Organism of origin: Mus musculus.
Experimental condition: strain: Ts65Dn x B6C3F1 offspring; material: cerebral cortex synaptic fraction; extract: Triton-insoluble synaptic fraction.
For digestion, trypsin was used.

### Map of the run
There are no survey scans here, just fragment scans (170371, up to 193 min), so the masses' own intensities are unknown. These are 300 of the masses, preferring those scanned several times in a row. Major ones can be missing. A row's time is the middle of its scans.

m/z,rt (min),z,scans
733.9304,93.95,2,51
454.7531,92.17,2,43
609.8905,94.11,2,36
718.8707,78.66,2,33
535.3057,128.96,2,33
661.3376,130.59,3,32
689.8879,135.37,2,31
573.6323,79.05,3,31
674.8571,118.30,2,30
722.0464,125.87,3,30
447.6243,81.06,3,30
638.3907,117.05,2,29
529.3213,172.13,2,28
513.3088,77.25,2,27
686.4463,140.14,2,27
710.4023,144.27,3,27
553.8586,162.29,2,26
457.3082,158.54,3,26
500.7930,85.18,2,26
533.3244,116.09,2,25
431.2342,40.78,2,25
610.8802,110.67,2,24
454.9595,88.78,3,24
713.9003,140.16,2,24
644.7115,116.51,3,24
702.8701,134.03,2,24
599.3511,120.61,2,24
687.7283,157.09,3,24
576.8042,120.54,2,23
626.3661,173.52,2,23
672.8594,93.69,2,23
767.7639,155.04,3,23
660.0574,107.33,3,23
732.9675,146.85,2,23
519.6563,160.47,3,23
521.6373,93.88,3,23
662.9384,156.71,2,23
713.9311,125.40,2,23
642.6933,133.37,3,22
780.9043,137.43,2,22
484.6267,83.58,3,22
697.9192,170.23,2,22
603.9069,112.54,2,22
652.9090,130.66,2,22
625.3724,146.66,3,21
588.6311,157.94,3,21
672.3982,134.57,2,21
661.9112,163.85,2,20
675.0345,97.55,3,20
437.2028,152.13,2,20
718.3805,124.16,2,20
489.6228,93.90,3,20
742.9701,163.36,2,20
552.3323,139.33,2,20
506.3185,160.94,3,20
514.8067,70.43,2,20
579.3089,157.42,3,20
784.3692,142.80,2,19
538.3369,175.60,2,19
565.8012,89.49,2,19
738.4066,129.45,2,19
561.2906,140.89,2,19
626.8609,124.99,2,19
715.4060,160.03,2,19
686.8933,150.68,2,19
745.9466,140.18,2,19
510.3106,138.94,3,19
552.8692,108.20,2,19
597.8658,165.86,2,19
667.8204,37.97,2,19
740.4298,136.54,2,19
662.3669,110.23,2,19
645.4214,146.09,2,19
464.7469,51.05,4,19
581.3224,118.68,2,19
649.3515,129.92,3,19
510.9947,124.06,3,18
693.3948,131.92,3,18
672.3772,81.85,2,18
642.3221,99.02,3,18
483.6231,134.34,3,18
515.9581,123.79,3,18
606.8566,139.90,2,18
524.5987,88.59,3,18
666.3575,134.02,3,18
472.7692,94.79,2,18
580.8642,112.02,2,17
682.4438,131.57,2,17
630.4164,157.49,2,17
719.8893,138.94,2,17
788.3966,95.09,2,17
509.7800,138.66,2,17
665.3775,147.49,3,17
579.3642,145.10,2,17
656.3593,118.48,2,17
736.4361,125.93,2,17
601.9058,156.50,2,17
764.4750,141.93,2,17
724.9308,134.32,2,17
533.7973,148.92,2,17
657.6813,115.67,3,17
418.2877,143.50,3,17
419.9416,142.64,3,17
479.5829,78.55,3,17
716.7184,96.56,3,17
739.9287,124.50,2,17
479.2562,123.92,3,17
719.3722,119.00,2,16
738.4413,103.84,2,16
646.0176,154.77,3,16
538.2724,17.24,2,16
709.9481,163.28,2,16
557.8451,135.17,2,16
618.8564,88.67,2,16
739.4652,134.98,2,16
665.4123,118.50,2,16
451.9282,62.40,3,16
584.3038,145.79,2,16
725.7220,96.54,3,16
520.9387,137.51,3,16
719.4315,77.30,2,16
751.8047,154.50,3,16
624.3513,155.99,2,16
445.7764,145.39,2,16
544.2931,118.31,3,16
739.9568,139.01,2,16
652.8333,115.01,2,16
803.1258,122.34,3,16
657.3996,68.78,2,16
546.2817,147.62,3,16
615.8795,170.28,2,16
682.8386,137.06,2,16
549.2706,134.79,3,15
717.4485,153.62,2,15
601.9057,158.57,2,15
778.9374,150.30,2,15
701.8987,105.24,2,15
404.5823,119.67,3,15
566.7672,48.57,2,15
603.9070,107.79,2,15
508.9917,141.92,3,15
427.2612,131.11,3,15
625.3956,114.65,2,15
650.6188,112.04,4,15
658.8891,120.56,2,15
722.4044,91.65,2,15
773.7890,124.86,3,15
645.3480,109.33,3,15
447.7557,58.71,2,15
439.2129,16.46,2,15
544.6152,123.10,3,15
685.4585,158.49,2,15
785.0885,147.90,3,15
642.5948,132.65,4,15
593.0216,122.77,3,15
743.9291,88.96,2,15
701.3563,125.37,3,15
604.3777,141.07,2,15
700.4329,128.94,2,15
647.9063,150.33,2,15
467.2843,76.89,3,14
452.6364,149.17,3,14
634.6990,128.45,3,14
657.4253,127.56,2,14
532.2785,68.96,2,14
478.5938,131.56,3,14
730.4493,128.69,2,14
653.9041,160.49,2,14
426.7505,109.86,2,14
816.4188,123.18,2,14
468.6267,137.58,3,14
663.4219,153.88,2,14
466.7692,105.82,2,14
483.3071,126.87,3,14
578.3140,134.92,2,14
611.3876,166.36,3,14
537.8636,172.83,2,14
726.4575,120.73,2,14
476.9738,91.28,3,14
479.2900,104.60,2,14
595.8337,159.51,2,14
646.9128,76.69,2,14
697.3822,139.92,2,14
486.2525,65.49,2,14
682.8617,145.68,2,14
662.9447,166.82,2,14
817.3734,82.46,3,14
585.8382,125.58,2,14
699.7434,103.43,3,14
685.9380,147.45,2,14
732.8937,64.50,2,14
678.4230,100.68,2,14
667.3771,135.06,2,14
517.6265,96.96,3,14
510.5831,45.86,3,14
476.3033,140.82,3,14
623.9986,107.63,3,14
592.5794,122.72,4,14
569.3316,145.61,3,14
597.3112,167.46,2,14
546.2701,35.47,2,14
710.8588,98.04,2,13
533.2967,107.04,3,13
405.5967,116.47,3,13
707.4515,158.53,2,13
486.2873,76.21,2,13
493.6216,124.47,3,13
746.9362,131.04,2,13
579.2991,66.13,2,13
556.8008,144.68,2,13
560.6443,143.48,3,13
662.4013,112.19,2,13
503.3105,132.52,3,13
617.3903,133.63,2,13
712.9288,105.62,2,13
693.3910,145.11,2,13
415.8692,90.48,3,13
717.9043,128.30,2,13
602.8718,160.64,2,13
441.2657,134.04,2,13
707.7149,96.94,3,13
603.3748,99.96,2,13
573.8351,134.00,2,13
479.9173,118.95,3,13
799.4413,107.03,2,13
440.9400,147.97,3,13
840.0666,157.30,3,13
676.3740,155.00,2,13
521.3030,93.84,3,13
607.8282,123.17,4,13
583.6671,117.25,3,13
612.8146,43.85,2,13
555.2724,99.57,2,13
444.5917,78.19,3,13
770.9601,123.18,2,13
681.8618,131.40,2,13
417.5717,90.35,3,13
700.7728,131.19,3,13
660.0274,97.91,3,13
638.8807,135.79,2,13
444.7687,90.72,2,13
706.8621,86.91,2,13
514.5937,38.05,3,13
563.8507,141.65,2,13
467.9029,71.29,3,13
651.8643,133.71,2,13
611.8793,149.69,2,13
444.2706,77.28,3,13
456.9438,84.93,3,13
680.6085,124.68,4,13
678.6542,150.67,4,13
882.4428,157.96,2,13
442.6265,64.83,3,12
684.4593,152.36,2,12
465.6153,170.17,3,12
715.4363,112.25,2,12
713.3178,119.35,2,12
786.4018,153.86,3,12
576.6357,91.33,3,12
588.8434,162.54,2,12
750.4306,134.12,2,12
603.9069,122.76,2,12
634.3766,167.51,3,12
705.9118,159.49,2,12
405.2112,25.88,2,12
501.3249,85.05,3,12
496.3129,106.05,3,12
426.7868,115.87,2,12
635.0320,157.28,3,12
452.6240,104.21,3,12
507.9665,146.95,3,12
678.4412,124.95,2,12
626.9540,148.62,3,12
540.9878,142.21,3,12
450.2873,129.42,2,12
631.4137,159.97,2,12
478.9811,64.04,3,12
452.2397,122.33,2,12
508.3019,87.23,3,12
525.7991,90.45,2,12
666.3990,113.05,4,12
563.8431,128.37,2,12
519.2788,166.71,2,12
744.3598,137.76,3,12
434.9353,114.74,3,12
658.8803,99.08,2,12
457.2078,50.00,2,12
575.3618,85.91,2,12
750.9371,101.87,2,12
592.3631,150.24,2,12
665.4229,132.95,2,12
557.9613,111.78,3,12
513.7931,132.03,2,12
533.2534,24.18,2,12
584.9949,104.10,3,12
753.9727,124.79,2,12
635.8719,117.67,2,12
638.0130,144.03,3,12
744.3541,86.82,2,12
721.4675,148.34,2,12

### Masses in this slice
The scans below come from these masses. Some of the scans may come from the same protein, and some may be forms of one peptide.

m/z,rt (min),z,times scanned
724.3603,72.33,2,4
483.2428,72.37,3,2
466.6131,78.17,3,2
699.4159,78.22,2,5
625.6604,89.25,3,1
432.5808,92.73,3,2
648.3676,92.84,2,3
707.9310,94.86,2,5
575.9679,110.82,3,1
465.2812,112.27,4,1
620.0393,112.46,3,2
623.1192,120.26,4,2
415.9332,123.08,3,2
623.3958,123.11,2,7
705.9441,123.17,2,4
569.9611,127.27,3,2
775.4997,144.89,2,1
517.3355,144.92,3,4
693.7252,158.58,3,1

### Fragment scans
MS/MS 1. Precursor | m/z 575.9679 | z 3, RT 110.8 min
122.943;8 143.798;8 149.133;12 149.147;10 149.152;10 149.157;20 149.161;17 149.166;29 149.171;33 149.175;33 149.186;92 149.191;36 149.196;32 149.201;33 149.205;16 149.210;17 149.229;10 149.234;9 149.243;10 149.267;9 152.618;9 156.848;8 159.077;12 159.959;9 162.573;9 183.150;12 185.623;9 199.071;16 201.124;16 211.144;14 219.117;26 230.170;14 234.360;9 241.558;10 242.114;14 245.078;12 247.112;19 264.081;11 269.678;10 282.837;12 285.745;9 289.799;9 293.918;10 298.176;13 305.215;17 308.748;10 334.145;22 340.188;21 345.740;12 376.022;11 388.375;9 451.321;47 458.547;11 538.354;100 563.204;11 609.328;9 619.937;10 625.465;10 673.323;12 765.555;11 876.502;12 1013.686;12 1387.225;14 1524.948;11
Interpreted peaks: 451.321 [y1 +K[TMTpro]]; 538.354 [y2 +S]; 269.678 [y2++]; 247.112 [b2 +M[Oxidation]V]; 334.145 [b3 +S]; 673.323 [b6 +PIE]; 609.328 [b6-CH4SO]; 219.117 [a2]; 298.176 [SPI internal]; 340.188 [PIE internal]; 305.215 [tag ion]
Best candidate: M[Oxidation]VSPIESAEDLSK[TMTpro] (low)
From: Glutamate receptor 2 (Gria2, P23819), if the peptide is right

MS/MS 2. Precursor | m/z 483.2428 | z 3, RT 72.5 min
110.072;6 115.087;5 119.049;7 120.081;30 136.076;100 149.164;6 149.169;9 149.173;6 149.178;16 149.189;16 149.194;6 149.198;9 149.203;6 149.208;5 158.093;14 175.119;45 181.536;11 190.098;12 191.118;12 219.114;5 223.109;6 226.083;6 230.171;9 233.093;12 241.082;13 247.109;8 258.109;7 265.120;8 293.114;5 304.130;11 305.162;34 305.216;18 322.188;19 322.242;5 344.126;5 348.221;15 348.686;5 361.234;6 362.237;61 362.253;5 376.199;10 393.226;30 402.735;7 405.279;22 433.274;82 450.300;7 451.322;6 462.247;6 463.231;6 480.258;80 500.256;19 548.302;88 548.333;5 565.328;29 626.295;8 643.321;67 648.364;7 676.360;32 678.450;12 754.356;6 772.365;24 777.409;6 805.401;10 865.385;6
Interpreted peaks: 175.119 [y1 +R]; 322.188 [y2 +F]; 393.226 [y3 +A]; 480.258 [y4 +S]; 643.321 [y5 +Y]; 772.365 [y6 +E]; 362.237 [b1 +[TMTpro]-G]; 433.274 [b2 +A]; 548.302 [b3 +D]; 676.360 [b4 +Q]; 805.401 [b5 +E]; 158.093 [y1-NH3]; 305.162 [y2-NH3]; 376.199 [y3-NH3]; 462.247 [y4-H2O]; 463.231 [y4-NH3]; 626.295 [y5-NH3]; 754.356 [y6-H2O]; 405.279 [a2]; 648.364 [a4]; 777.409 [a5]; 191.118 [AF-CO internal]; 219.114 [AF internal]; 258.109 [QE internal]; 265.120 [EY-CO internal]; 293.114 [EY internal]; 120.081 [imm F]; 136.076 [imm Y]; 305.216 [tag ion]
Best candidate: [TMTpro]-GADQEYSAFR (very high)
From: Glutamate receptor 2 (Gria2, P23819)

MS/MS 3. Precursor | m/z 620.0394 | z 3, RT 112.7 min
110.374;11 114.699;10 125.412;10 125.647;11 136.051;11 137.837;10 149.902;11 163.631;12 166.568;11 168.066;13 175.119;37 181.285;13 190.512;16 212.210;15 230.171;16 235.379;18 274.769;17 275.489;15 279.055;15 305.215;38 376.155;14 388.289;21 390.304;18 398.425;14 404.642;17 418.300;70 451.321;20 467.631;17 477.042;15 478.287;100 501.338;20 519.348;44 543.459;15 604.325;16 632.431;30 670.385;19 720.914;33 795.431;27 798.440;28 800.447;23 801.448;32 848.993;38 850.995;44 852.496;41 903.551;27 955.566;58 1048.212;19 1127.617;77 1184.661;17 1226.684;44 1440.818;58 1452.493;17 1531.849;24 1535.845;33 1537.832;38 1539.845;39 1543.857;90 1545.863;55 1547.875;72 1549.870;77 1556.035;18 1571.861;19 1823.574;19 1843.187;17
Interpreted peaks: 175.119 [y1 +R]; 955.566 [y6]; 478.287 [y6++]; 1127.617 [y8 +GD]; 1226.684 [y9 +V]; 670.385 [y10++ +I]; 1440.818 [y11 +T]; 720.914 [y11++]; 418.300 [b1 +[TMTpro]-L]; 519.348 [b2 +T]; 632.431 [b3 +I]; 903.551 [b6 +VGD]; 501.338 [b2-H2O]; 390.304 [a1]; 305.215 [tag ion]
Best candidate: [TMTpro]-LTIVGDGK[TMTpro]YGAR (very high)
From: Glutamate receptor 2 (Gria2, P23819)

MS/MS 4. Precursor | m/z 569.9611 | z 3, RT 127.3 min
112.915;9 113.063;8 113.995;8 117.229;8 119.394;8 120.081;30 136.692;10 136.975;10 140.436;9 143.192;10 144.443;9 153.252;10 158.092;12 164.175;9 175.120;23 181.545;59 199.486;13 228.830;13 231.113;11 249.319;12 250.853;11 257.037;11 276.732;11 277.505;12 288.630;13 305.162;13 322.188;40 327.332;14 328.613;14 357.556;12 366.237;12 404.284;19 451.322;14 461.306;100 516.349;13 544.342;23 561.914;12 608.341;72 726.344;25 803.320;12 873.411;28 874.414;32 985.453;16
Interpreted peaks: 175.120 [y1 +R]; 322.188 [y2 +F]; 726.344 [y6]; 873.411 [y7 +F]; 404.284 [b1 +[TMTpro]-V]; 461.306 [b2 +G]; 608.341 [b3 +M[Oxidation]]; 158.092 [y1-NH3]; 305.162 [y2-NH3]; 544.342 [b3-CH4SO]; 120.081 [imm F]
Best candidate: [TMTpro]-VGM[Oxidation]VQFSTSEFR (very high)
From: Glutamate receptor 2 (Gria2, P23819)

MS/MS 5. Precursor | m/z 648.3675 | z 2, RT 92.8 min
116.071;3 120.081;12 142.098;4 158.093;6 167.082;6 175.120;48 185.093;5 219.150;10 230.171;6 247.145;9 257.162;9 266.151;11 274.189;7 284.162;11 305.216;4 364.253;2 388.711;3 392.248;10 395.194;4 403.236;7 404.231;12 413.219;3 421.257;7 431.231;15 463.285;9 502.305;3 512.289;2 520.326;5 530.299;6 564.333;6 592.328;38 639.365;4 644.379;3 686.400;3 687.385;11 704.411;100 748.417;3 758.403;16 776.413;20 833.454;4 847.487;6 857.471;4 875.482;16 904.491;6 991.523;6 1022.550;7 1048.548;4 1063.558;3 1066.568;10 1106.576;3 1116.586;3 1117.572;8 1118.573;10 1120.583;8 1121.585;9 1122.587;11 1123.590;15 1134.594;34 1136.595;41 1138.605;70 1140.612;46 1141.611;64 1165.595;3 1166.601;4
Interpreted peaks: 175.120 [y1 +R]; 274.189 [y2 +V]; 421.257 [y3 +F]; 520.326 [y4 +V]; 704.411 [y6 +PS]; 833.454 [y7 +E]; 904.491 [y8 +A]; 392.248 [b1 +[TMTpro]-S]; 463.285 [b2 +A]; 592.328 [b3 +E]; 776.413 [b5 +PS]; 875.482 [b6 +V]; 1022.550 [b7 +F]; 158.093 [y1-NH3]; 257.162 [y2-NH3]; 404.231 [y3-NH3]; 686.400 [y6-H2O]; 687.385 [y6-NH3]; 758.403 [b5-H2O]; 857.471 [b6-H2O]; 364.253 [a1]; 564.333 [a3]; 748.417 [a5]; 847.487 [a6]; 639.365 [precursor-H2O++]; 167.082 [PS-H2O internal]; 185.093 [PS internal]; 219.150 [VF-CO internal]; 247.145 [VF internal]; 266.151 [PSV-H2O internal]; 284.162 [PSV internal]; 431.231 [PSVF internal]; 530.299 [PSVFV internal]; 120.081 [imm F]; 305.216 [tag ion]
Best candidate: [TMTpro]-SAEPSVFVR (very high)
From: Glutamate receptor 2 (Gria2, P23819) (or a close relative)

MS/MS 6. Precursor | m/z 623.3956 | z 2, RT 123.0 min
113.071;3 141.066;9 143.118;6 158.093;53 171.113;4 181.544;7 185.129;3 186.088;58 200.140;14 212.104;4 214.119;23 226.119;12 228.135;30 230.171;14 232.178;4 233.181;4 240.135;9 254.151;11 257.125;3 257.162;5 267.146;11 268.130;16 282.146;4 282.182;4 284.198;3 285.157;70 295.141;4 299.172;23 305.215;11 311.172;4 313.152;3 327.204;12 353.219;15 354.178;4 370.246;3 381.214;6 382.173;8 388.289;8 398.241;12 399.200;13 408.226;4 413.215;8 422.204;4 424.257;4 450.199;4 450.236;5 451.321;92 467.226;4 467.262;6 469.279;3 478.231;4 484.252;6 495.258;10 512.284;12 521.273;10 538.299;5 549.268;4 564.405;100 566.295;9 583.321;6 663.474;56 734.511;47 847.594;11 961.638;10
Interpreted peaks: 451.321 [y1 +K[TMTpro]]; 564.405 [y2 +L]; 663.474 [y3 +V]; 734.511 [y4 +A]; 847.594 [y5 +L]; 961.638 [y6 +N]; 186.088 [b2 +NA]; 285.157 [b3 +V]; 399.200 [b4 +N]; 512.284 [b5 +L]; 583.321 [b6 +A]; 267.146 [b3-H2O]; 268.130 [b3-NH3]; 382.173 [b4-NH3]; 495.258 [b5-NH3]; 566.295 [b6-NH3]; 158.093 [a2]; 257.162 [a3]; 143.118 [AV-CO internal]; 171.113 [AV internal]; 185.129 [LA internal]; 200.140 [NL-CO internal]; 214.119 [VN internal]; 228.135 [NL internal]; 284.198 [LAV internal]; 299.172 [NLA internal]; 327.204 [VNL internal]; 398.241 [AVNL internal]; 305.215 [tag ion]
Best candidate: NAVNLAVLK[TMTpro] (very high)
From: Glutamate receptor 2 (Gria2, P23819)

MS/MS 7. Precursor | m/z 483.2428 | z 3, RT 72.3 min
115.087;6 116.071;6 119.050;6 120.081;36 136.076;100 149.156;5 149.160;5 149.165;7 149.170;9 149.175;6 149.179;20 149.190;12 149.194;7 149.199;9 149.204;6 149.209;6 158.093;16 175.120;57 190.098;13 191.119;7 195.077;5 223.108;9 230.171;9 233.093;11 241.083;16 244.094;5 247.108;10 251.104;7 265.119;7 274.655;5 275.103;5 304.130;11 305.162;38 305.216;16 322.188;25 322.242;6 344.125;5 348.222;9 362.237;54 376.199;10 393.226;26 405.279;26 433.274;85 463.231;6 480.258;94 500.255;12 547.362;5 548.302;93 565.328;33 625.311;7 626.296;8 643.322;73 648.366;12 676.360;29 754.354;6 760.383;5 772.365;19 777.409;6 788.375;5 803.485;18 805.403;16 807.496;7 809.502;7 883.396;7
Same precursor as scan 2 and at about the same time. Recurring here: that scan's b4, b5, y1, y2, y3, y4, y5 and y6.
Interpreted peaks: 175.120 [y1 +R]; 322.188 [y2 +F]; 393.226 [y3 +A]; 480.258 [y4 +S]; 643.322 [y5 +Y]; 772.365 [y6 +E]; 362.237 [b1 +[TMTpro]-G]; 433.274 [b2 +A]; 548.302 [b3 +D]; 676.360 [b4 +Q]; 805.403 [b5 +E]; 158.093 [y1-NH3]; 305.162 [y2-NH3]; 376.199 [y3-NH3]; 463.231 [y4-NH3]; 625.311 [y5-H2O]; 626.296 [y5-NH3]; 754.354 [y6-H2O]; 883.396 [y7-NH3]; 788.375 [b5-NH3]; 405.279 [a2]; 648.366 [a4]; 777.409 [a5]; 223.108 [YS-CO internal]; 233.093 [YS-H2O internal]; 244.094 [DQ internal]; 251.104 [YS internal]; 120.081 [imm F]; 136.076 [imm Y]; 305.216 [tag ion]
Best candidate: [TMTpro]-GADQEYSAFR (very high)
From: Glutamate receptor 2 (Gria2, P23819)

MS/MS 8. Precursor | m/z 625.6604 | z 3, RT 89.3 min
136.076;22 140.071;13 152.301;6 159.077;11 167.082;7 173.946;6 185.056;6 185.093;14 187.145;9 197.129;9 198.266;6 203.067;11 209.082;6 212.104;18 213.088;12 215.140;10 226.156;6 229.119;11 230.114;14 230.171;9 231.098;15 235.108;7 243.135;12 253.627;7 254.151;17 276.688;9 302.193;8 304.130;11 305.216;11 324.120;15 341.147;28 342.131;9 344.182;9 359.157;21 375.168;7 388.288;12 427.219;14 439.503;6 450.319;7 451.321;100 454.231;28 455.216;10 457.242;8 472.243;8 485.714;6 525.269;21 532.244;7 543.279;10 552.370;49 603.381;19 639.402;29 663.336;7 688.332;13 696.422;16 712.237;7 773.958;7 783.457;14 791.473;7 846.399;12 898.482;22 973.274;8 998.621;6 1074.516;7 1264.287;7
Interpreted peaks: 451.321 [y1 +K[TMTpro]]; 552.370 [y2 +T]; 276.688 [y2++]; 639.402 [y3 +S]; 696.422 [y4 +G]; 783.457 [y5 +S]; 898.482 [y6 +D]; 230.114 [b2 +QT]; 359.157 [b3 +E]; 472.243 [b4 +I]; 543.279 [b5 +A]; 212.104 [b2-H2O]; 213.088 [b2-NH3]; 341.147 [b3-H2O]; 342.131 [b3-NH3]; 454.231 [b4-H2O]; 455.216 [b4-NH3]; 525.269 [b5-H2O]; 688.332 [b6-H2O]; 846.399 [b8-H2O]; 1074.516 [b10-H2O]; 159.077 [GT internal]; 185.056 [DS-H2O internal]; 187.145 [TL-CO internal]; 197.129 [TL-H2O internal]; 203.067 [DS internal]; 215.140 [TL internal]; 229.119 [LD internal]; 231.098 [TE internal]; 235.108 [AY internal]; 243.135 [EI internal]; 344.182 [TEI internal]; 136.076 [imm Y]; 305.216 [tag ion]
Best candidate: QTEIAYGTLDSGSTK[TMTpro] (very high)
From: Glutamate receptor 2 (Gria2, P23819) (or a close relative)

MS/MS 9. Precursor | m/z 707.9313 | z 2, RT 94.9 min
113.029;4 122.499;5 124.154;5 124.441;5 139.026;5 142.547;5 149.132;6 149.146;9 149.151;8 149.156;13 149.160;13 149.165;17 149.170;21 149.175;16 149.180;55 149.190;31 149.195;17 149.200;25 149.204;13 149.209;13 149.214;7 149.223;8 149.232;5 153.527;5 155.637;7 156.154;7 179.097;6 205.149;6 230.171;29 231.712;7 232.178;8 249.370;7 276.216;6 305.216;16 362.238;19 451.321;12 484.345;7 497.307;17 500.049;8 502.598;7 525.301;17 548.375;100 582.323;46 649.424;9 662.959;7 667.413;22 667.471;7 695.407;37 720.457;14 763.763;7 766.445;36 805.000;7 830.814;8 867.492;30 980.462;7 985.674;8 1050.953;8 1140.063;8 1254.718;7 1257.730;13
Interpreted peaks: 451.321 [y1 +K[TMTpro]]; 548.375 [y2 +P]; 649.424 [y3 +T]; 720.457 [y4 +A]; 362.238 [b1 +[TMTpro]-G]; 525.301 [b2 +Y]; 582.323 [b3 +G]; 695.407 [b4 +I]; 766.445 [b5 +A]; 867.492 [b6 +T]; 497.307 [a2]; 667.413 [a4]; 305.216 [tag ion]
Best candidate: [TMTpro]-GYGIATPK[TMTpro] (very high)
From: Glutamate receptor 2 (Gria2, P23819) (or a close relative)

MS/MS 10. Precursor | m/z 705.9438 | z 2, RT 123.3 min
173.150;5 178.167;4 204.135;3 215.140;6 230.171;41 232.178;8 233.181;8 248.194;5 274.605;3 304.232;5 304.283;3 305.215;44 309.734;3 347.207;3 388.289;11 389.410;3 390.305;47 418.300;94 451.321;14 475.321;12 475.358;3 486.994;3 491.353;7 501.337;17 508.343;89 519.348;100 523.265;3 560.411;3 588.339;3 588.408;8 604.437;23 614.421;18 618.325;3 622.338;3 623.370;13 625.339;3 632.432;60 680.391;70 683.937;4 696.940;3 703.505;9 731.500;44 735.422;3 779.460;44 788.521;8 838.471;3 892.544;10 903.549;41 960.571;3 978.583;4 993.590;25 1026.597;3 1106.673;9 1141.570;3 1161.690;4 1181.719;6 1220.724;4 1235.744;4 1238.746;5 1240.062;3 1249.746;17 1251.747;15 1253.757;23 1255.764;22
Against scan 3, the neutral mass is about 447.22 Da lighter. The peaks in common include scan 3's b1, b2, b3 and b6. Shifted by that mass: that scan's y6 to 508.343 (y2 here), y8 to 680.391 (y4 here), y9 to 779.460 (y5 here), y11 to 993.590 (y7 here).
Interpreted peaks: 451.321 [y1 +K[TMTpro]]; 508.343 [y2 +G]; 623.370 [y3 +D]; 680.391 [y4 +G]; 779.460 [y5 +V]; 892.544 [y6 +I]; 993.590 [y7 +T]; 418.300 [b1 +[TMTpro]-L]; 519.348 [b2 +T]; 632.432 [b3 +I]; 731.500 [b4 +V]; 788.521 [b5 +G]; 903.549 [b6 +D]; 960.571 [b7 +G]; 501.337 [b2-H2O]; 614.421 [b3-H2O]; 390.305 [a1]; 491.353 [a2]; 604.437 [a3]; 703.505 [a4]; 696.940 [precursor-H2O++]; 215.140 [TI internal]; 305.215 [tag ion]
Best candidate: [TMTpro]-LTIVGDGK[TMTpro] (very high)
From: Glutamate receptor 2 (Gria2, P23819)

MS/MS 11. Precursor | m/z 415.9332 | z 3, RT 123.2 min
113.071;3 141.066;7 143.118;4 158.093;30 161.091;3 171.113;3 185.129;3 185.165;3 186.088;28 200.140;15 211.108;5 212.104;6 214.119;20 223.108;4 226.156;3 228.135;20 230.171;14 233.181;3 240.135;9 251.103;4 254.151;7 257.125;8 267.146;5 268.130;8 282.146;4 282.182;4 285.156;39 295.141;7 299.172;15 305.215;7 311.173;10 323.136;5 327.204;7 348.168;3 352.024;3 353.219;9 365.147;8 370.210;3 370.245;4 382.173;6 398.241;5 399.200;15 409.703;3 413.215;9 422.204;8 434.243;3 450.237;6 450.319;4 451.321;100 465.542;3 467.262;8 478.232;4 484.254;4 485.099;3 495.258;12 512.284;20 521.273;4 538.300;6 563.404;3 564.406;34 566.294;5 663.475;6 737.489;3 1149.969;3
Same neutral mass as scan 6, in a different charge state and at about the same time. The peaks in common include scan 6's b2, b3, b4, b5, y1, y2 and y3.
Interpreted peaks: 451.321 [y1 +K[TMTpro]]; 564.406 [y2 +L]; 663.475 [y3 +V]; 186.088 [b2 +NA]; 285.156 [b3 +V]; 399.200 [b4 +N]; 512.284 [b5 +L]; 267.146 [b3-H2O]; 268.130 [b3-NH3]; 382.173 [b4-NH3]; 495.258 [b5-NH3]; 566.294 [b6-NH3]; 158.093 [a2]; 143.118 [AV-CO internal]; 171.113 [AV internal]; 185.129 [LA internal]; 200.140 [NL-CO internal]; 214.119 [VN internal]; 228.135 [NL internal]; 299.172 [NLA internal]; 327.204 [VNL internal]; 398.241 [AVNL internal]; 305.215 [tag ion]
Best candidate: NAVNLAVLK[TMTpro] (very high)
From: Glutamate receptor 2 (Gria2, P23819)

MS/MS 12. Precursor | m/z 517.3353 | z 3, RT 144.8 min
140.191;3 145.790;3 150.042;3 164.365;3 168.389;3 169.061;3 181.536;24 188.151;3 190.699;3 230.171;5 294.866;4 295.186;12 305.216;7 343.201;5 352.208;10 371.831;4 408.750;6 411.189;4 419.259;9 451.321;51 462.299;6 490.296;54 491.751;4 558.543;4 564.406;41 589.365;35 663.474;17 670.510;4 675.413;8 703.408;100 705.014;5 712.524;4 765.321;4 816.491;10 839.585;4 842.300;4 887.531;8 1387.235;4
Relative to scan 11, this peptide measures about 304.21 Da heavier. The peaks in common include scan 11's y1, y2 and y3. Shifted by that mass: scan 11's b2 to 490.296, b3 to 589.365, b4 to 703.408, b5 to 816.491.
Interpreted peaks: 451.321 [y1 +K[TMTpro]]; 564.406 [y2 +L]; 663.474 [y3 +V]; 419.259 [b1 +[TMTpro]-N]; 490.296 [b2 +A]; 589.365 [b3 +V]; 703.408 [b4 +N]; 816.491 [b5 +L]; 887.531 [b6 +A]; 462.299 [a2]; 675.413 [a4]; 305.216 [tag ion]
Best candidate: [TMTpro]-NAVNLAVLK[TMTpro] (very high)
From: Glutamate receptor 2 (Gria2, P23819)

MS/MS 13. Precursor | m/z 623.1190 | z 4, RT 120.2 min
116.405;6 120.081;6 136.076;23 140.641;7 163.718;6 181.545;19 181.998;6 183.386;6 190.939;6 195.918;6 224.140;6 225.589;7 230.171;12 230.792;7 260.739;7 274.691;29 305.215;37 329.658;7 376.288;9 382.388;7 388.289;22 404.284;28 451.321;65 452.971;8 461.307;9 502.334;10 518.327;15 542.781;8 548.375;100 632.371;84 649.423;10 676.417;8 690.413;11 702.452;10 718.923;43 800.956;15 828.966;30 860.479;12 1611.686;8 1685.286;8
Against scan 9, the neutral mass is about 1074.60 Da heavier. Shared peaks include that scan's y1, y2 and y3.
Interpreted peaks: 451.321 [y1 +K[TMTpro]]; 548.375 [y2 +P]; 274.691 [y2++]; 649.423 [y3 +T]; 404.284 [b1 +[TMTpro]-V]; 461.307 [b2 +G]; 518.327 [b3 +G]; 632.371 [b4 +N]; 860.479 [b6 +LD]; 690.413 [b8++ +SK[TMTpro]]; 718.923 [b9++ +G]; 828.966 [b11++ +YG]; 702.452 [y4-H2O]; 376.288 [a1]; 136.076 [imm Y]; 305.215 [tag ion]
Best candidate: [TMTpro]-VGGNLDSK[TMTpro]GYGIATPK[TMTpro] (very high)
From: Glutamate receptor 2 (Gria2, P23819) (or a close relative)

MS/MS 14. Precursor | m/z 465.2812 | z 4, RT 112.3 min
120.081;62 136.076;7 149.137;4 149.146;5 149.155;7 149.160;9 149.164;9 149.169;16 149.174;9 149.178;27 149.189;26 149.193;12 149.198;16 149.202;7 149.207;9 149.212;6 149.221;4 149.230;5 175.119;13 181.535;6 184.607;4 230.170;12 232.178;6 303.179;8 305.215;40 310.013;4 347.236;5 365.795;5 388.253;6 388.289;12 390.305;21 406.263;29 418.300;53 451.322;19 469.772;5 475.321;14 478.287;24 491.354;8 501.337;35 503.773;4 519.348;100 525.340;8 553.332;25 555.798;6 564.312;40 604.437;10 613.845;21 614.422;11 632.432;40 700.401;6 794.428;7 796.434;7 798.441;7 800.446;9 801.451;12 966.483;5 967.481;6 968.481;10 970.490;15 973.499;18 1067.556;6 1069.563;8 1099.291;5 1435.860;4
Same neutral mass as scan 3, at another charge and at about the same time. Shared peaks include scan 3's b1, b2, b3, y1 and y6++.
Interpreted peaks: 175.119 [y1 +R]; 303.179 [y3 +GA]; 478.287 [y6++ +GK[TMTpro]Y]; 564.312 [y8++ +GD]; 613.845 [y9++ +V]; 418.300 [b1 +[TMTpro]-L]; 519.348 [b2 +T]; 632.432 [b3 +I]; 469.772 [y6-NH3++]; 555.798 [y8-NH3++]; 501.337 [b2-H2O]; 614.422 [b3-H2O]; 390.305 [a1]; 491.354 [a2]; 604.437 [a3]; 136.076 [imm Y]; 305.215 [tag ion]
Best candidate: [TMTpro]-LTIVGDGK[TMTpro]YGAR (very high)
From: Glutamate receptor 2 (Gria2, P23819)

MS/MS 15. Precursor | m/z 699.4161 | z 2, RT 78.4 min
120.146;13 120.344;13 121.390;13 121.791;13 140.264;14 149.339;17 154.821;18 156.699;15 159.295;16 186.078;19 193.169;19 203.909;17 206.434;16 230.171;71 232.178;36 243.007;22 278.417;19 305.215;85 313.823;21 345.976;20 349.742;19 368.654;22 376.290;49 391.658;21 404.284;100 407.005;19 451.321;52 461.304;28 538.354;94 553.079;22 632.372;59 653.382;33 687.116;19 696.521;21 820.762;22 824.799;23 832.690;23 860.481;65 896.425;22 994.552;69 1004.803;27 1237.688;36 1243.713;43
Against scan 13, the neutral mass is about 1091.63 Da lighter. Shared peaks include scan 13's b1, b2, b4, b6 and y1.
Interpreted peaks: 451.321 [y1 +K[TMTpro]]; 538.354 [y2 +S]; 653.382 [y3 +D]; 994.552 [y7]; 404.284 [b1 +[TMTpro]-V]; 461.304 [b2 +G]; 632.372 [b4 +GN]; 860.481 [b6 +LD]; 376.290 [a1]; 305.215 [tag ion]
Best candidate: [TMTpro]-VGGNLDSK[TMTpro] (very high)
From: Glutamate receptor 2 (Gria2, P23819) (or a close relative)

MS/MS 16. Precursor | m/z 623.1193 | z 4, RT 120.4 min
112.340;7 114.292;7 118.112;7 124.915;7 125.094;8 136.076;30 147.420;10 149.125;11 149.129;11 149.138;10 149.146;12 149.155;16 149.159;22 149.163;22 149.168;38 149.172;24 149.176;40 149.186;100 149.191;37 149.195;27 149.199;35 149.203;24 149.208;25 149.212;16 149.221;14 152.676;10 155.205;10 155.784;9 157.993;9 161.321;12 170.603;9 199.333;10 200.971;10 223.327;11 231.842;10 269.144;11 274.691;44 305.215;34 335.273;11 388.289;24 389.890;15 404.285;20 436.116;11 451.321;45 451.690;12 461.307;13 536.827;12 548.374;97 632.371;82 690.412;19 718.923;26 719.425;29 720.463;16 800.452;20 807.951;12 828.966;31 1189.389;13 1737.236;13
Same precursor as scan 13 and at about the same time. The peaks in common include scan 13's b2, b4, b8++, b9++, b11++, y1, y2 and y2++.
Interpreted peaks: 451.321 [y1 +K[TMTpro]]; 548.374 [y2 +P]; 274.691 [y2++]; 720.463 [y4 +AT]; 404.285 [b1 +[TMTpro]-V]; 461.307 [b2 +G]; 632.371 [b4 +GN]; 690.412 [b8++]; 718.923 [b9++ +G]; 800.452 [b10++ +Y]; 828.966 [b11++ +G]; 136.076 [imm Y]; 305.215 [tag ion]; 719.425 [b9++ iso1]
Best candidate: [TMTpro]-VGGNLDSK[TMTpro]GYGIATPK[TMTpro] (very high)
From: Glutamate receptor 2 (Gria2, P23819) (or a close relative)

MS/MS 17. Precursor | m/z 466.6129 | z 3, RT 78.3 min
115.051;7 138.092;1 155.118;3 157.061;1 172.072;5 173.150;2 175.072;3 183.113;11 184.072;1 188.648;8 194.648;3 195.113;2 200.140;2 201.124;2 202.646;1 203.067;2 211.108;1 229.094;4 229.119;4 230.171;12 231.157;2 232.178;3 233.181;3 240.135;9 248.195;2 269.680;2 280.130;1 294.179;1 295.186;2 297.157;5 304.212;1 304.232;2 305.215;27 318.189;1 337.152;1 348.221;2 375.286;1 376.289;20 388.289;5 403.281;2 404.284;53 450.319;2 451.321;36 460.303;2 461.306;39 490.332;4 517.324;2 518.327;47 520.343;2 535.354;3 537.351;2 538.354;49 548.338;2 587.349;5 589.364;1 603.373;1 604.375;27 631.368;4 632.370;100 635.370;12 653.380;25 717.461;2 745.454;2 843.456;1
The same neutral mass as scan 15, at another charge and at about the same time. Recurring here: that scan's b1, b2, b4, y1, y2 and y3.
Interpreted peaks: 451.321 [y1 +K[TMTpro]]; 538.354 [y2 +S]; 269.680 [y2++]; 653.380 [y3 +D]; 404.284 [b1 +[TMTpro]-V]; 461.306 [b2 +G]; 518.327 [b3 +G]; 632.370 [b4 +N]; 745.454 [b5 +L]; 520.343 [y2-H2O]; 635.370 [y3-H2O]; 318.189 [y3-H2O++]; 843.456 [b6-NH3]; 376.289 [a1]; 490.332 [a3]; 604.375 [a4]; 717.461 [a5]; 115.051 [GG internal]; 172.072 [GN internal]; 175.072 [DS-CO internal]; 201.124 [LD-CO internal]; 203.067 [DS internal]; 229.094 [GGN internal]; 229.119 [LD internal]; 305.215 [tag ion]
Best candidate: [TMTpro]-VGGNLDSK[TMTpro] (very high)
From: Glutamate receptor 2 (Gria2, P23819) (or a close relative)

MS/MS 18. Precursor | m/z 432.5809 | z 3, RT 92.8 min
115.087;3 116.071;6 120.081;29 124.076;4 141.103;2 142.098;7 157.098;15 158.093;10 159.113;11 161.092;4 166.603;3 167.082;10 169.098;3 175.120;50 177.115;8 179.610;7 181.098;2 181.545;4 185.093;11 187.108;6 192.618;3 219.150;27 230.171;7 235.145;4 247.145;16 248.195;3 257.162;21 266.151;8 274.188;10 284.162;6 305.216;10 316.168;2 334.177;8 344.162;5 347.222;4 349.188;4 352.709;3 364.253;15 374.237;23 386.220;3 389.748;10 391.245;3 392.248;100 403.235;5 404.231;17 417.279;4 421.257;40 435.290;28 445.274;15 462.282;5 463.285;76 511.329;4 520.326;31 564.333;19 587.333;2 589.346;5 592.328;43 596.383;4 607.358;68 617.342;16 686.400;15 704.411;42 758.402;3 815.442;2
The same neutral mass as scan 5, in a different charge state and at about the same time. Recurring here: that scan's b1, b2, b3, y1, y2, y3, y4 and y6.
Interpreted peaks: 175.120 [y1 +R]; 274.188 [y2 +V]; 421.257 [y3 +F]; 520.326 [y4 +V]; 607.358 [y5 +S]; 704.411 [y6 +P]; 352.709 [y6++]; 392.248 [b1 +[TMTpro]-S]; 463.285 [b2 +A]; 592.328 [b3 +E]; 158.093 [y1-NH3]; 257.162 [y2-NH3]; 404.231 [y3-NH3]; 589.346 [y5-H2O]; 686.400 [y6-H2O]; 815.442 [y7-H2O]; 445.274 [b2-H2O]; 758.402 [b5-H2O]; 364.253 [a1]; 435.290 [a2]; 564.333 [a3]; 157.098 [PS-CO internal]; 159.113 [SV-CO internal]; 167.082 [PS-H2O internal]; 169.098 [SV-H2O internal]; 185.093 [PS internal]; 187.108 [SV internal]; 219.150 [VF-CO internal]; 247.145 [VF internal]; 266.151 [PSV-H2O internal]; 284.162 [PSV internal]; 316.168 [SVF-H2O internal]; 334.177 [SVF internal]; 120.081 [imm F]; 305.216 [tag ion]
Best candidate: [TMTpro]-SAEPSVFVR (very high)
From: Glutamate receptor 2 (Gria2, P23819) (or a close relative)

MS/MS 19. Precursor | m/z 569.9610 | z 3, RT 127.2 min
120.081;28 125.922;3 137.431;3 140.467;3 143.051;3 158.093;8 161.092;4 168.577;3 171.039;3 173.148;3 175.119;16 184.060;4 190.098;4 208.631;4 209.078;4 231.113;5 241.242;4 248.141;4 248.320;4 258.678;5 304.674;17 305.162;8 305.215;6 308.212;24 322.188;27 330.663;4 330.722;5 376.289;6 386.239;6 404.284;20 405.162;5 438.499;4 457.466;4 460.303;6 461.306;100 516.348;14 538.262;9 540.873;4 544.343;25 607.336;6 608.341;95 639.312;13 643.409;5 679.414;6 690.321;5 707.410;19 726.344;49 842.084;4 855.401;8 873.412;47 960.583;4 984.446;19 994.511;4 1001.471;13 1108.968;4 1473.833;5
Same precursor as scan 4 and at about the same time. Recurring here: that scan's b1, b2, b3, y1, y2, y6 and y7.
Interpreted peaks: 175.119 [y1 +R]; 322.188 [y2 +F]; 538.262 [y4 +SE]; 639.312 [y5 +T]; 726.344 [y6 +S]; 873.412 [y7 +F]; 1001.471 [y8 +Q]; 404.284 [b1 +[TMTpro]-V]; 461.306 [b2 +G]; 608.341 [b3 +M[Oxidation]]; 707.410 [b4 +V]; 158.093 [y1-NH3]; 305.162 [y2-NH3]; 855.401 [y7-H2O]; 984.446 [y8-NH3]; 544.343 [b3-CH4SO]; 643.409 [b4-CH4SO]; 376.289 [a1]; 679.414 [a4]; 405.162 [STSE internal]; 120.081 [imm F]; 305.215 [tag ion]
Best candidate: [TMTpro]-VGM[Oxidation]VQFSTSEFR (very high)
From: Glutamate receptor 2 (Gria2, P23819)

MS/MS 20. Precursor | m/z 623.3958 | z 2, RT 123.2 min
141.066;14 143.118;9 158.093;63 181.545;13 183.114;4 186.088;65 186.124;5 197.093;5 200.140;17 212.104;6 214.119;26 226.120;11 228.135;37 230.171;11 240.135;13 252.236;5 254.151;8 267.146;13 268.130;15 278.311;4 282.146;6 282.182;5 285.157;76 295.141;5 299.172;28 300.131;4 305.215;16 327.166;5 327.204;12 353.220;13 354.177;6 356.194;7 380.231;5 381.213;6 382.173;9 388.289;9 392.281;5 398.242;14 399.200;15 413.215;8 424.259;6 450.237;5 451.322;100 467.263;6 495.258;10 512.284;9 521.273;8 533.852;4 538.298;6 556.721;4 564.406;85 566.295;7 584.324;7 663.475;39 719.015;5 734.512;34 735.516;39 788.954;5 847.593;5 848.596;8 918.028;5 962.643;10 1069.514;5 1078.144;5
Same precursor as scan 6 and at about the same time. The peaks in common include that scan's b3, b4, b5, y1, y2, y3, y4 and y5.
Interpreted peaks: 451.322 [y1 +K[TMTpro]]; 564.406 [y2 +L]; 663.475 [y3 +V]; 734.512 [y4 +A]; 847.593 [y5 +L]; 186.088 [b2 +NA]; 285.157 [b3 +V]; 399.200 [b4 +N]; 512.284 [b5 +L]; 267.146 [b3-H2O]; 268.130 [b3-NH3]; 382.173 [b4-NH3]; 495.258 [b5-NH3]; 566.295 [b6-NH3]; 158.093 [a2]; 186.124 [VN-CO internal]; 200.140 [NL-CO internal]; 214.119 [VN internal]; 228.135 [NL internal]; 299.172 [NLA internal]; 327.204 [VNL internal]; 398.242 [AVNL internal]; 305.215 [tag ion]
Best candidate: NAVNLAVLK[TMTpro] (very high)
From: Glutamate receptor 2 (Gria2, P23819)

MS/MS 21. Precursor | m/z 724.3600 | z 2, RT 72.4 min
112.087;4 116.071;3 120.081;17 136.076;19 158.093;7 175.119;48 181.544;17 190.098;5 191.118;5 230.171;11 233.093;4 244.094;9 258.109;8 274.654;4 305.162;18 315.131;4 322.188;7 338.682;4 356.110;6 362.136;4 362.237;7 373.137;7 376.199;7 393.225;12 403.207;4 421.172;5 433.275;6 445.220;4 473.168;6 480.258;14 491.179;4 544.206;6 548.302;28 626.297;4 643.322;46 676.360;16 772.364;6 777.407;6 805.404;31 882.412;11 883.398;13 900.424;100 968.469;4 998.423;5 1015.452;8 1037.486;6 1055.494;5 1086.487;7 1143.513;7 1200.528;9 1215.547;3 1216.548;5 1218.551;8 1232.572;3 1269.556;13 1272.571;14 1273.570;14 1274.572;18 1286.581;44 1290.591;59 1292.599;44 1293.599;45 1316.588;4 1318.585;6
The same neutral mass as scan 2, in a different charge state and at about the same time. Recurring here: that scan's b4, b5, y1, y2, y3, y4, y5 and y6.
Interpreted peaks: 175.119 [y1 +R]; 322.188 [y2 +F]; 393.225 [y3 +A]; 480.258 [y4 +S]; 643.322 [y5 +Y]; 772.364 [y6 +E]; 900.424 [y7 +Q]; 1015.452 [y8 +D]; 1086.487 [y9 +A]; 362.237 [b1 +[TMTpro]-G]; 433.275 [b2 +A]; 548.302 [b3 +D]; 676.360 [b4 +Q]; 805.404 [b5 +E]; 968.469 [b6 +Y]; 1055.494 [b7 +S]; 158.093 [y1-NH3]; 305.162 [y2-NH3]; 376.199 [y3-NH3]; 626.297 [y5-NH3]; 882.412 [y7-H2O]; 883.398 [y7-NH3]; 998.423 [y8-NH3]; 1037.486 [b7-H2O]; 777.407 [a5]; 244.094 [DQ internal]; 258.109 [QE internal]; 315.131 [ADQ internal]; 373.137 [DQE internal]; 421.172 [QEY internal]; 112.087 [imm R-NH3]; 120.081 [imm F]; 136.076 [imm Y]
Best candidate: [TMTpro]-GADQEYSAFR (very high)
From: Glutamate receptor 2 (Gria2, P23819)

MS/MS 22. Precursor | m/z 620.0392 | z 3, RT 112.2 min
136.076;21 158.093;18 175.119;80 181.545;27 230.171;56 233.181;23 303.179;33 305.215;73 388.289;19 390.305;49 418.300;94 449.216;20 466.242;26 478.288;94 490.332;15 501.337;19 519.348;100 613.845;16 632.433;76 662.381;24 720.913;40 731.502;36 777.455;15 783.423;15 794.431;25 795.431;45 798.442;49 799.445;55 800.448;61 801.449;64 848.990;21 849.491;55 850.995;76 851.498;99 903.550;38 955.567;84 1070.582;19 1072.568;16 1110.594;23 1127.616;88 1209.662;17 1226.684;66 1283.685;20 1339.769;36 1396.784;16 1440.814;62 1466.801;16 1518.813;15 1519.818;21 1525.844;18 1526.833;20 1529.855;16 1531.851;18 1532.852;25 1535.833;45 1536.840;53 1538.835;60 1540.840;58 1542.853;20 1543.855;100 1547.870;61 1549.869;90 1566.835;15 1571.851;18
The same neutral mass as scan 14, in a different charge state and at about the same time. Shared peaks include scan 14's b1, b2, b3, y1, y3, y6++ and y9++.
Interpreted peaks: 175.119 [y1 +R]; 303.179 [y3 +GA]; 466.242 [y4 +Y]; 955.567 [y6 +GK[TMTpro]]; 478.288 [y6++]; 1127.616 [y8 +GD]; 1226.684 [y9 +V]; 613.845 [y9++]; 1339.769 [y10 +I]; 1440.814 [y11 +T]; 720.913 [y11++]; 418.300 [b1 +[TMTpro]-L]; 519.348 [b2 +T]; 632.433 [b3 +I]; 731.502 [b4 +V]; 903.550 [b6 +GD]; 158.093 [y1-NH3]; 449.216 [y4-NH3]; 1110.594 [y8-NH3]; 1209.662 [y9-NH3]; 501.337 [b2-H2O]; 390.305 [a1]; 490.332 [GK[TMTpro] internal]; 662.381 [GDGK[TMTpro] internal]; 136.076 [imm Y]; 305.215 [tag ion]
Best candidate: [TMTpro]-LTIVGDGK[TMTpro]YGAR (very high)
From: Glutamate receptor 2 (Gria2, P23819)

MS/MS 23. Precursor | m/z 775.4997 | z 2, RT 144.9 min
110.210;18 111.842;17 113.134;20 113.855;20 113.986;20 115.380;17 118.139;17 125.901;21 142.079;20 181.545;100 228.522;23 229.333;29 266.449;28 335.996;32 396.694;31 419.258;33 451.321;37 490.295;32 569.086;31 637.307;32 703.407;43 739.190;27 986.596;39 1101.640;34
Same neutral mass as scan 12, at another charge and at about the same time. Shared peaks include that scan's b1, b2, b4 and y1.
Interpreted peaks: 451.321 [y1 +K[TMTpro]]; 419.258 [b1 +[TMTpro]-N]; 490.295 [b2 +A]; 703.407 [b4 +VN]; 986.596 [b7 +LAV]
Best candidate: [TMTpro]-NAVNLAVLK[TMTpro] (very high)
From: Glutamate receptor 2 (Gria2, P23819)

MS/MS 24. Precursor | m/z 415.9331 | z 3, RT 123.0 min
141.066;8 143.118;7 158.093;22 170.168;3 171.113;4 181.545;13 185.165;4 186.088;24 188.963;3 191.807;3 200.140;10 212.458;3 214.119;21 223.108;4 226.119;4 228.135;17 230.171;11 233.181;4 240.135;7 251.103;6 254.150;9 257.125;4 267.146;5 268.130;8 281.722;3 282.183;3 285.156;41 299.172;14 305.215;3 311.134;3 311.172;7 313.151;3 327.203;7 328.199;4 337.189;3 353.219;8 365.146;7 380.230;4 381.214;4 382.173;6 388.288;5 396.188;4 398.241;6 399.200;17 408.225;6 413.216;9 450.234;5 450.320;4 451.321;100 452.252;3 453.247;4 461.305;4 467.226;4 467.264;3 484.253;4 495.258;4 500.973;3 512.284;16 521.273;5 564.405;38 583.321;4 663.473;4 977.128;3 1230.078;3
Same precursor as scan 11 and at about the same time. The peaks in common include scan 11's b2, b3, b4, b5, y1, y2 and y3.
Interpreted peaks: 451.321 [y1 +K[TMTpro]]; 564.405 [y2 +L]; 663.473 [y3 +V]; 186.088 [b2 +NA]; 285.156 [b3 +V]; 399.200 [b4 +N]; 512.284 [b5 +L]; 583.321 [b6 +A]; 267.146 [b3-H2O]; 268.130 [b3-NH3]; 382.173 [b4-NH3]; 495.258 [b5-NH3]; 158.093 [a2]; 143.118 [AV-CO internal]; 171.113 [AV internal]; 200.140 [NL-CO internal]; 214.119 [VN internal]; 228.135 [NL internal]; 299.172 [NLA internal]; 327.203 [VNL internal]; 398.241 [AVNL internal]; 305.215 [tag ion]
Best candidate: NAVNLAVLK[TMTpro] (very high)
From: Glutamate receptor 2 (Gria2, P23819)

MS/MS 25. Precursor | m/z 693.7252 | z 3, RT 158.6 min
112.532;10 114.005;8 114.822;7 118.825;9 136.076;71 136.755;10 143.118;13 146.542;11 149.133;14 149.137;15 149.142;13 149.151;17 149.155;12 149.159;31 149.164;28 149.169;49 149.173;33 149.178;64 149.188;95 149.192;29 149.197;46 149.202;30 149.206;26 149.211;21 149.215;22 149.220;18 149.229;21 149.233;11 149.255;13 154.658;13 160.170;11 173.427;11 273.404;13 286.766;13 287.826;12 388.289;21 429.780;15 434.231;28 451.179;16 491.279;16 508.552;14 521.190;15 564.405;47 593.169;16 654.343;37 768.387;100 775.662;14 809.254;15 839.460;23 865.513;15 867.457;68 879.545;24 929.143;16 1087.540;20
Interpreted peaks: 564.405 [y2 +K[TMTpro]I]; 879.545 [y5 +ESV]; 491.279 [b2 +[TMTpro]-EG]; 654.343 [b3 +Y]; 768.387 [b4 +N]; 867.457 [b5 +V]; 1087.540 [b7 +YG]; 839.460 [a5]; 136.076 [imm Y]
Best candidate: [TMTpro]-EGYNVYGIESVK[TMTpro]I (very high)
From: Glutamate receptor 2 (Gria2, P23819)

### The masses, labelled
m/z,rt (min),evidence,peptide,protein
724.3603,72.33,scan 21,[TMTpro]-GADQEYSAFR,Gria2
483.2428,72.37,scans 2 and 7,[TMTpro]-GADQEYSAFR,Gria2
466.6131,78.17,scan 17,[TMTpro]-VGGNLDSK[TMTpro],Gria2 (or a close relative)
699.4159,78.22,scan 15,[TMTpro]-VGGNLDSK[TMTpro],Gria2 (or a close relative)
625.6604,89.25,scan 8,QTEIAYGTLDSGSTK[TMTpro],Gria2 (or a close relative)
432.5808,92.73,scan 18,[TMTpro]-SAEPSVFVR,Gria2 (or a close relative)
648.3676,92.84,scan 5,[TMTpro]-SAEPSVFVR,Gria2 (or a close relative)
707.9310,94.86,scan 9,[TMTpro]-GYGIATPK[TMTpro],Gria2 (or a close relative)
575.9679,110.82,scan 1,M[Oxidation]VSPIESAEDLSK[TMTpro] (uncertain),"Gria2, if the peptide is right"
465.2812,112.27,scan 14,[TMTpro]-LTIVGDGK[TMTpro]YGAR,Gria2
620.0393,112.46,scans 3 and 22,[TMTpro]-LTIVGDGK[TMTpro]YGAR,Gria2
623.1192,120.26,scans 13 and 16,[TMTpro]-VGGNLDSK[TMTpro]GYGIATPK[TMTpro],Gria2 (or a close relative)
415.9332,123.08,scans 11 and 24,NAVNLAVLK[TMTpro],Gria2
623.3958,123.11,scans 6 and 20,NAVNLAVLK[TMTpro],Gria2
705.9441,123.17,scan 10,[TMTpro]-LTIVGDGK[TMTpro],Gria2
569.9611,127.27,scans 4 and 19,[TMTpro]-VGM[Oxidation]VQFSTSEFR,Gria2
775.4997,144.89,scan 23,[TMTpro]-NAVNLAVLK[TMTpro],Gria2
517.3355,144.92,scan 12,[TMTpro]-NAVNLAVLK[TMTpro],Gria2
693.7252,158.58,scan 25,[TMTpro]-EGYNVYGIESVK[TMTpro]I,Gria2

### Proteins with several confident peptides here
- Scans 2, 3, 4, 5, 6, 7, 8, 9, 10, 11, 12, 13, 14, 15, 16, 17, 18, 19, 20, 21, 22, 23, 24 and 25: 11 peptides of Glutamate receptor 2 (Gria2, P23819). These scans cover residues 36-57, 463-474, 663-677, 697-705, 744-759, 765-773 and 871-883 of its 883 residues. 5 of the peptides could also come from a close relative. Scan 1 may belong here too.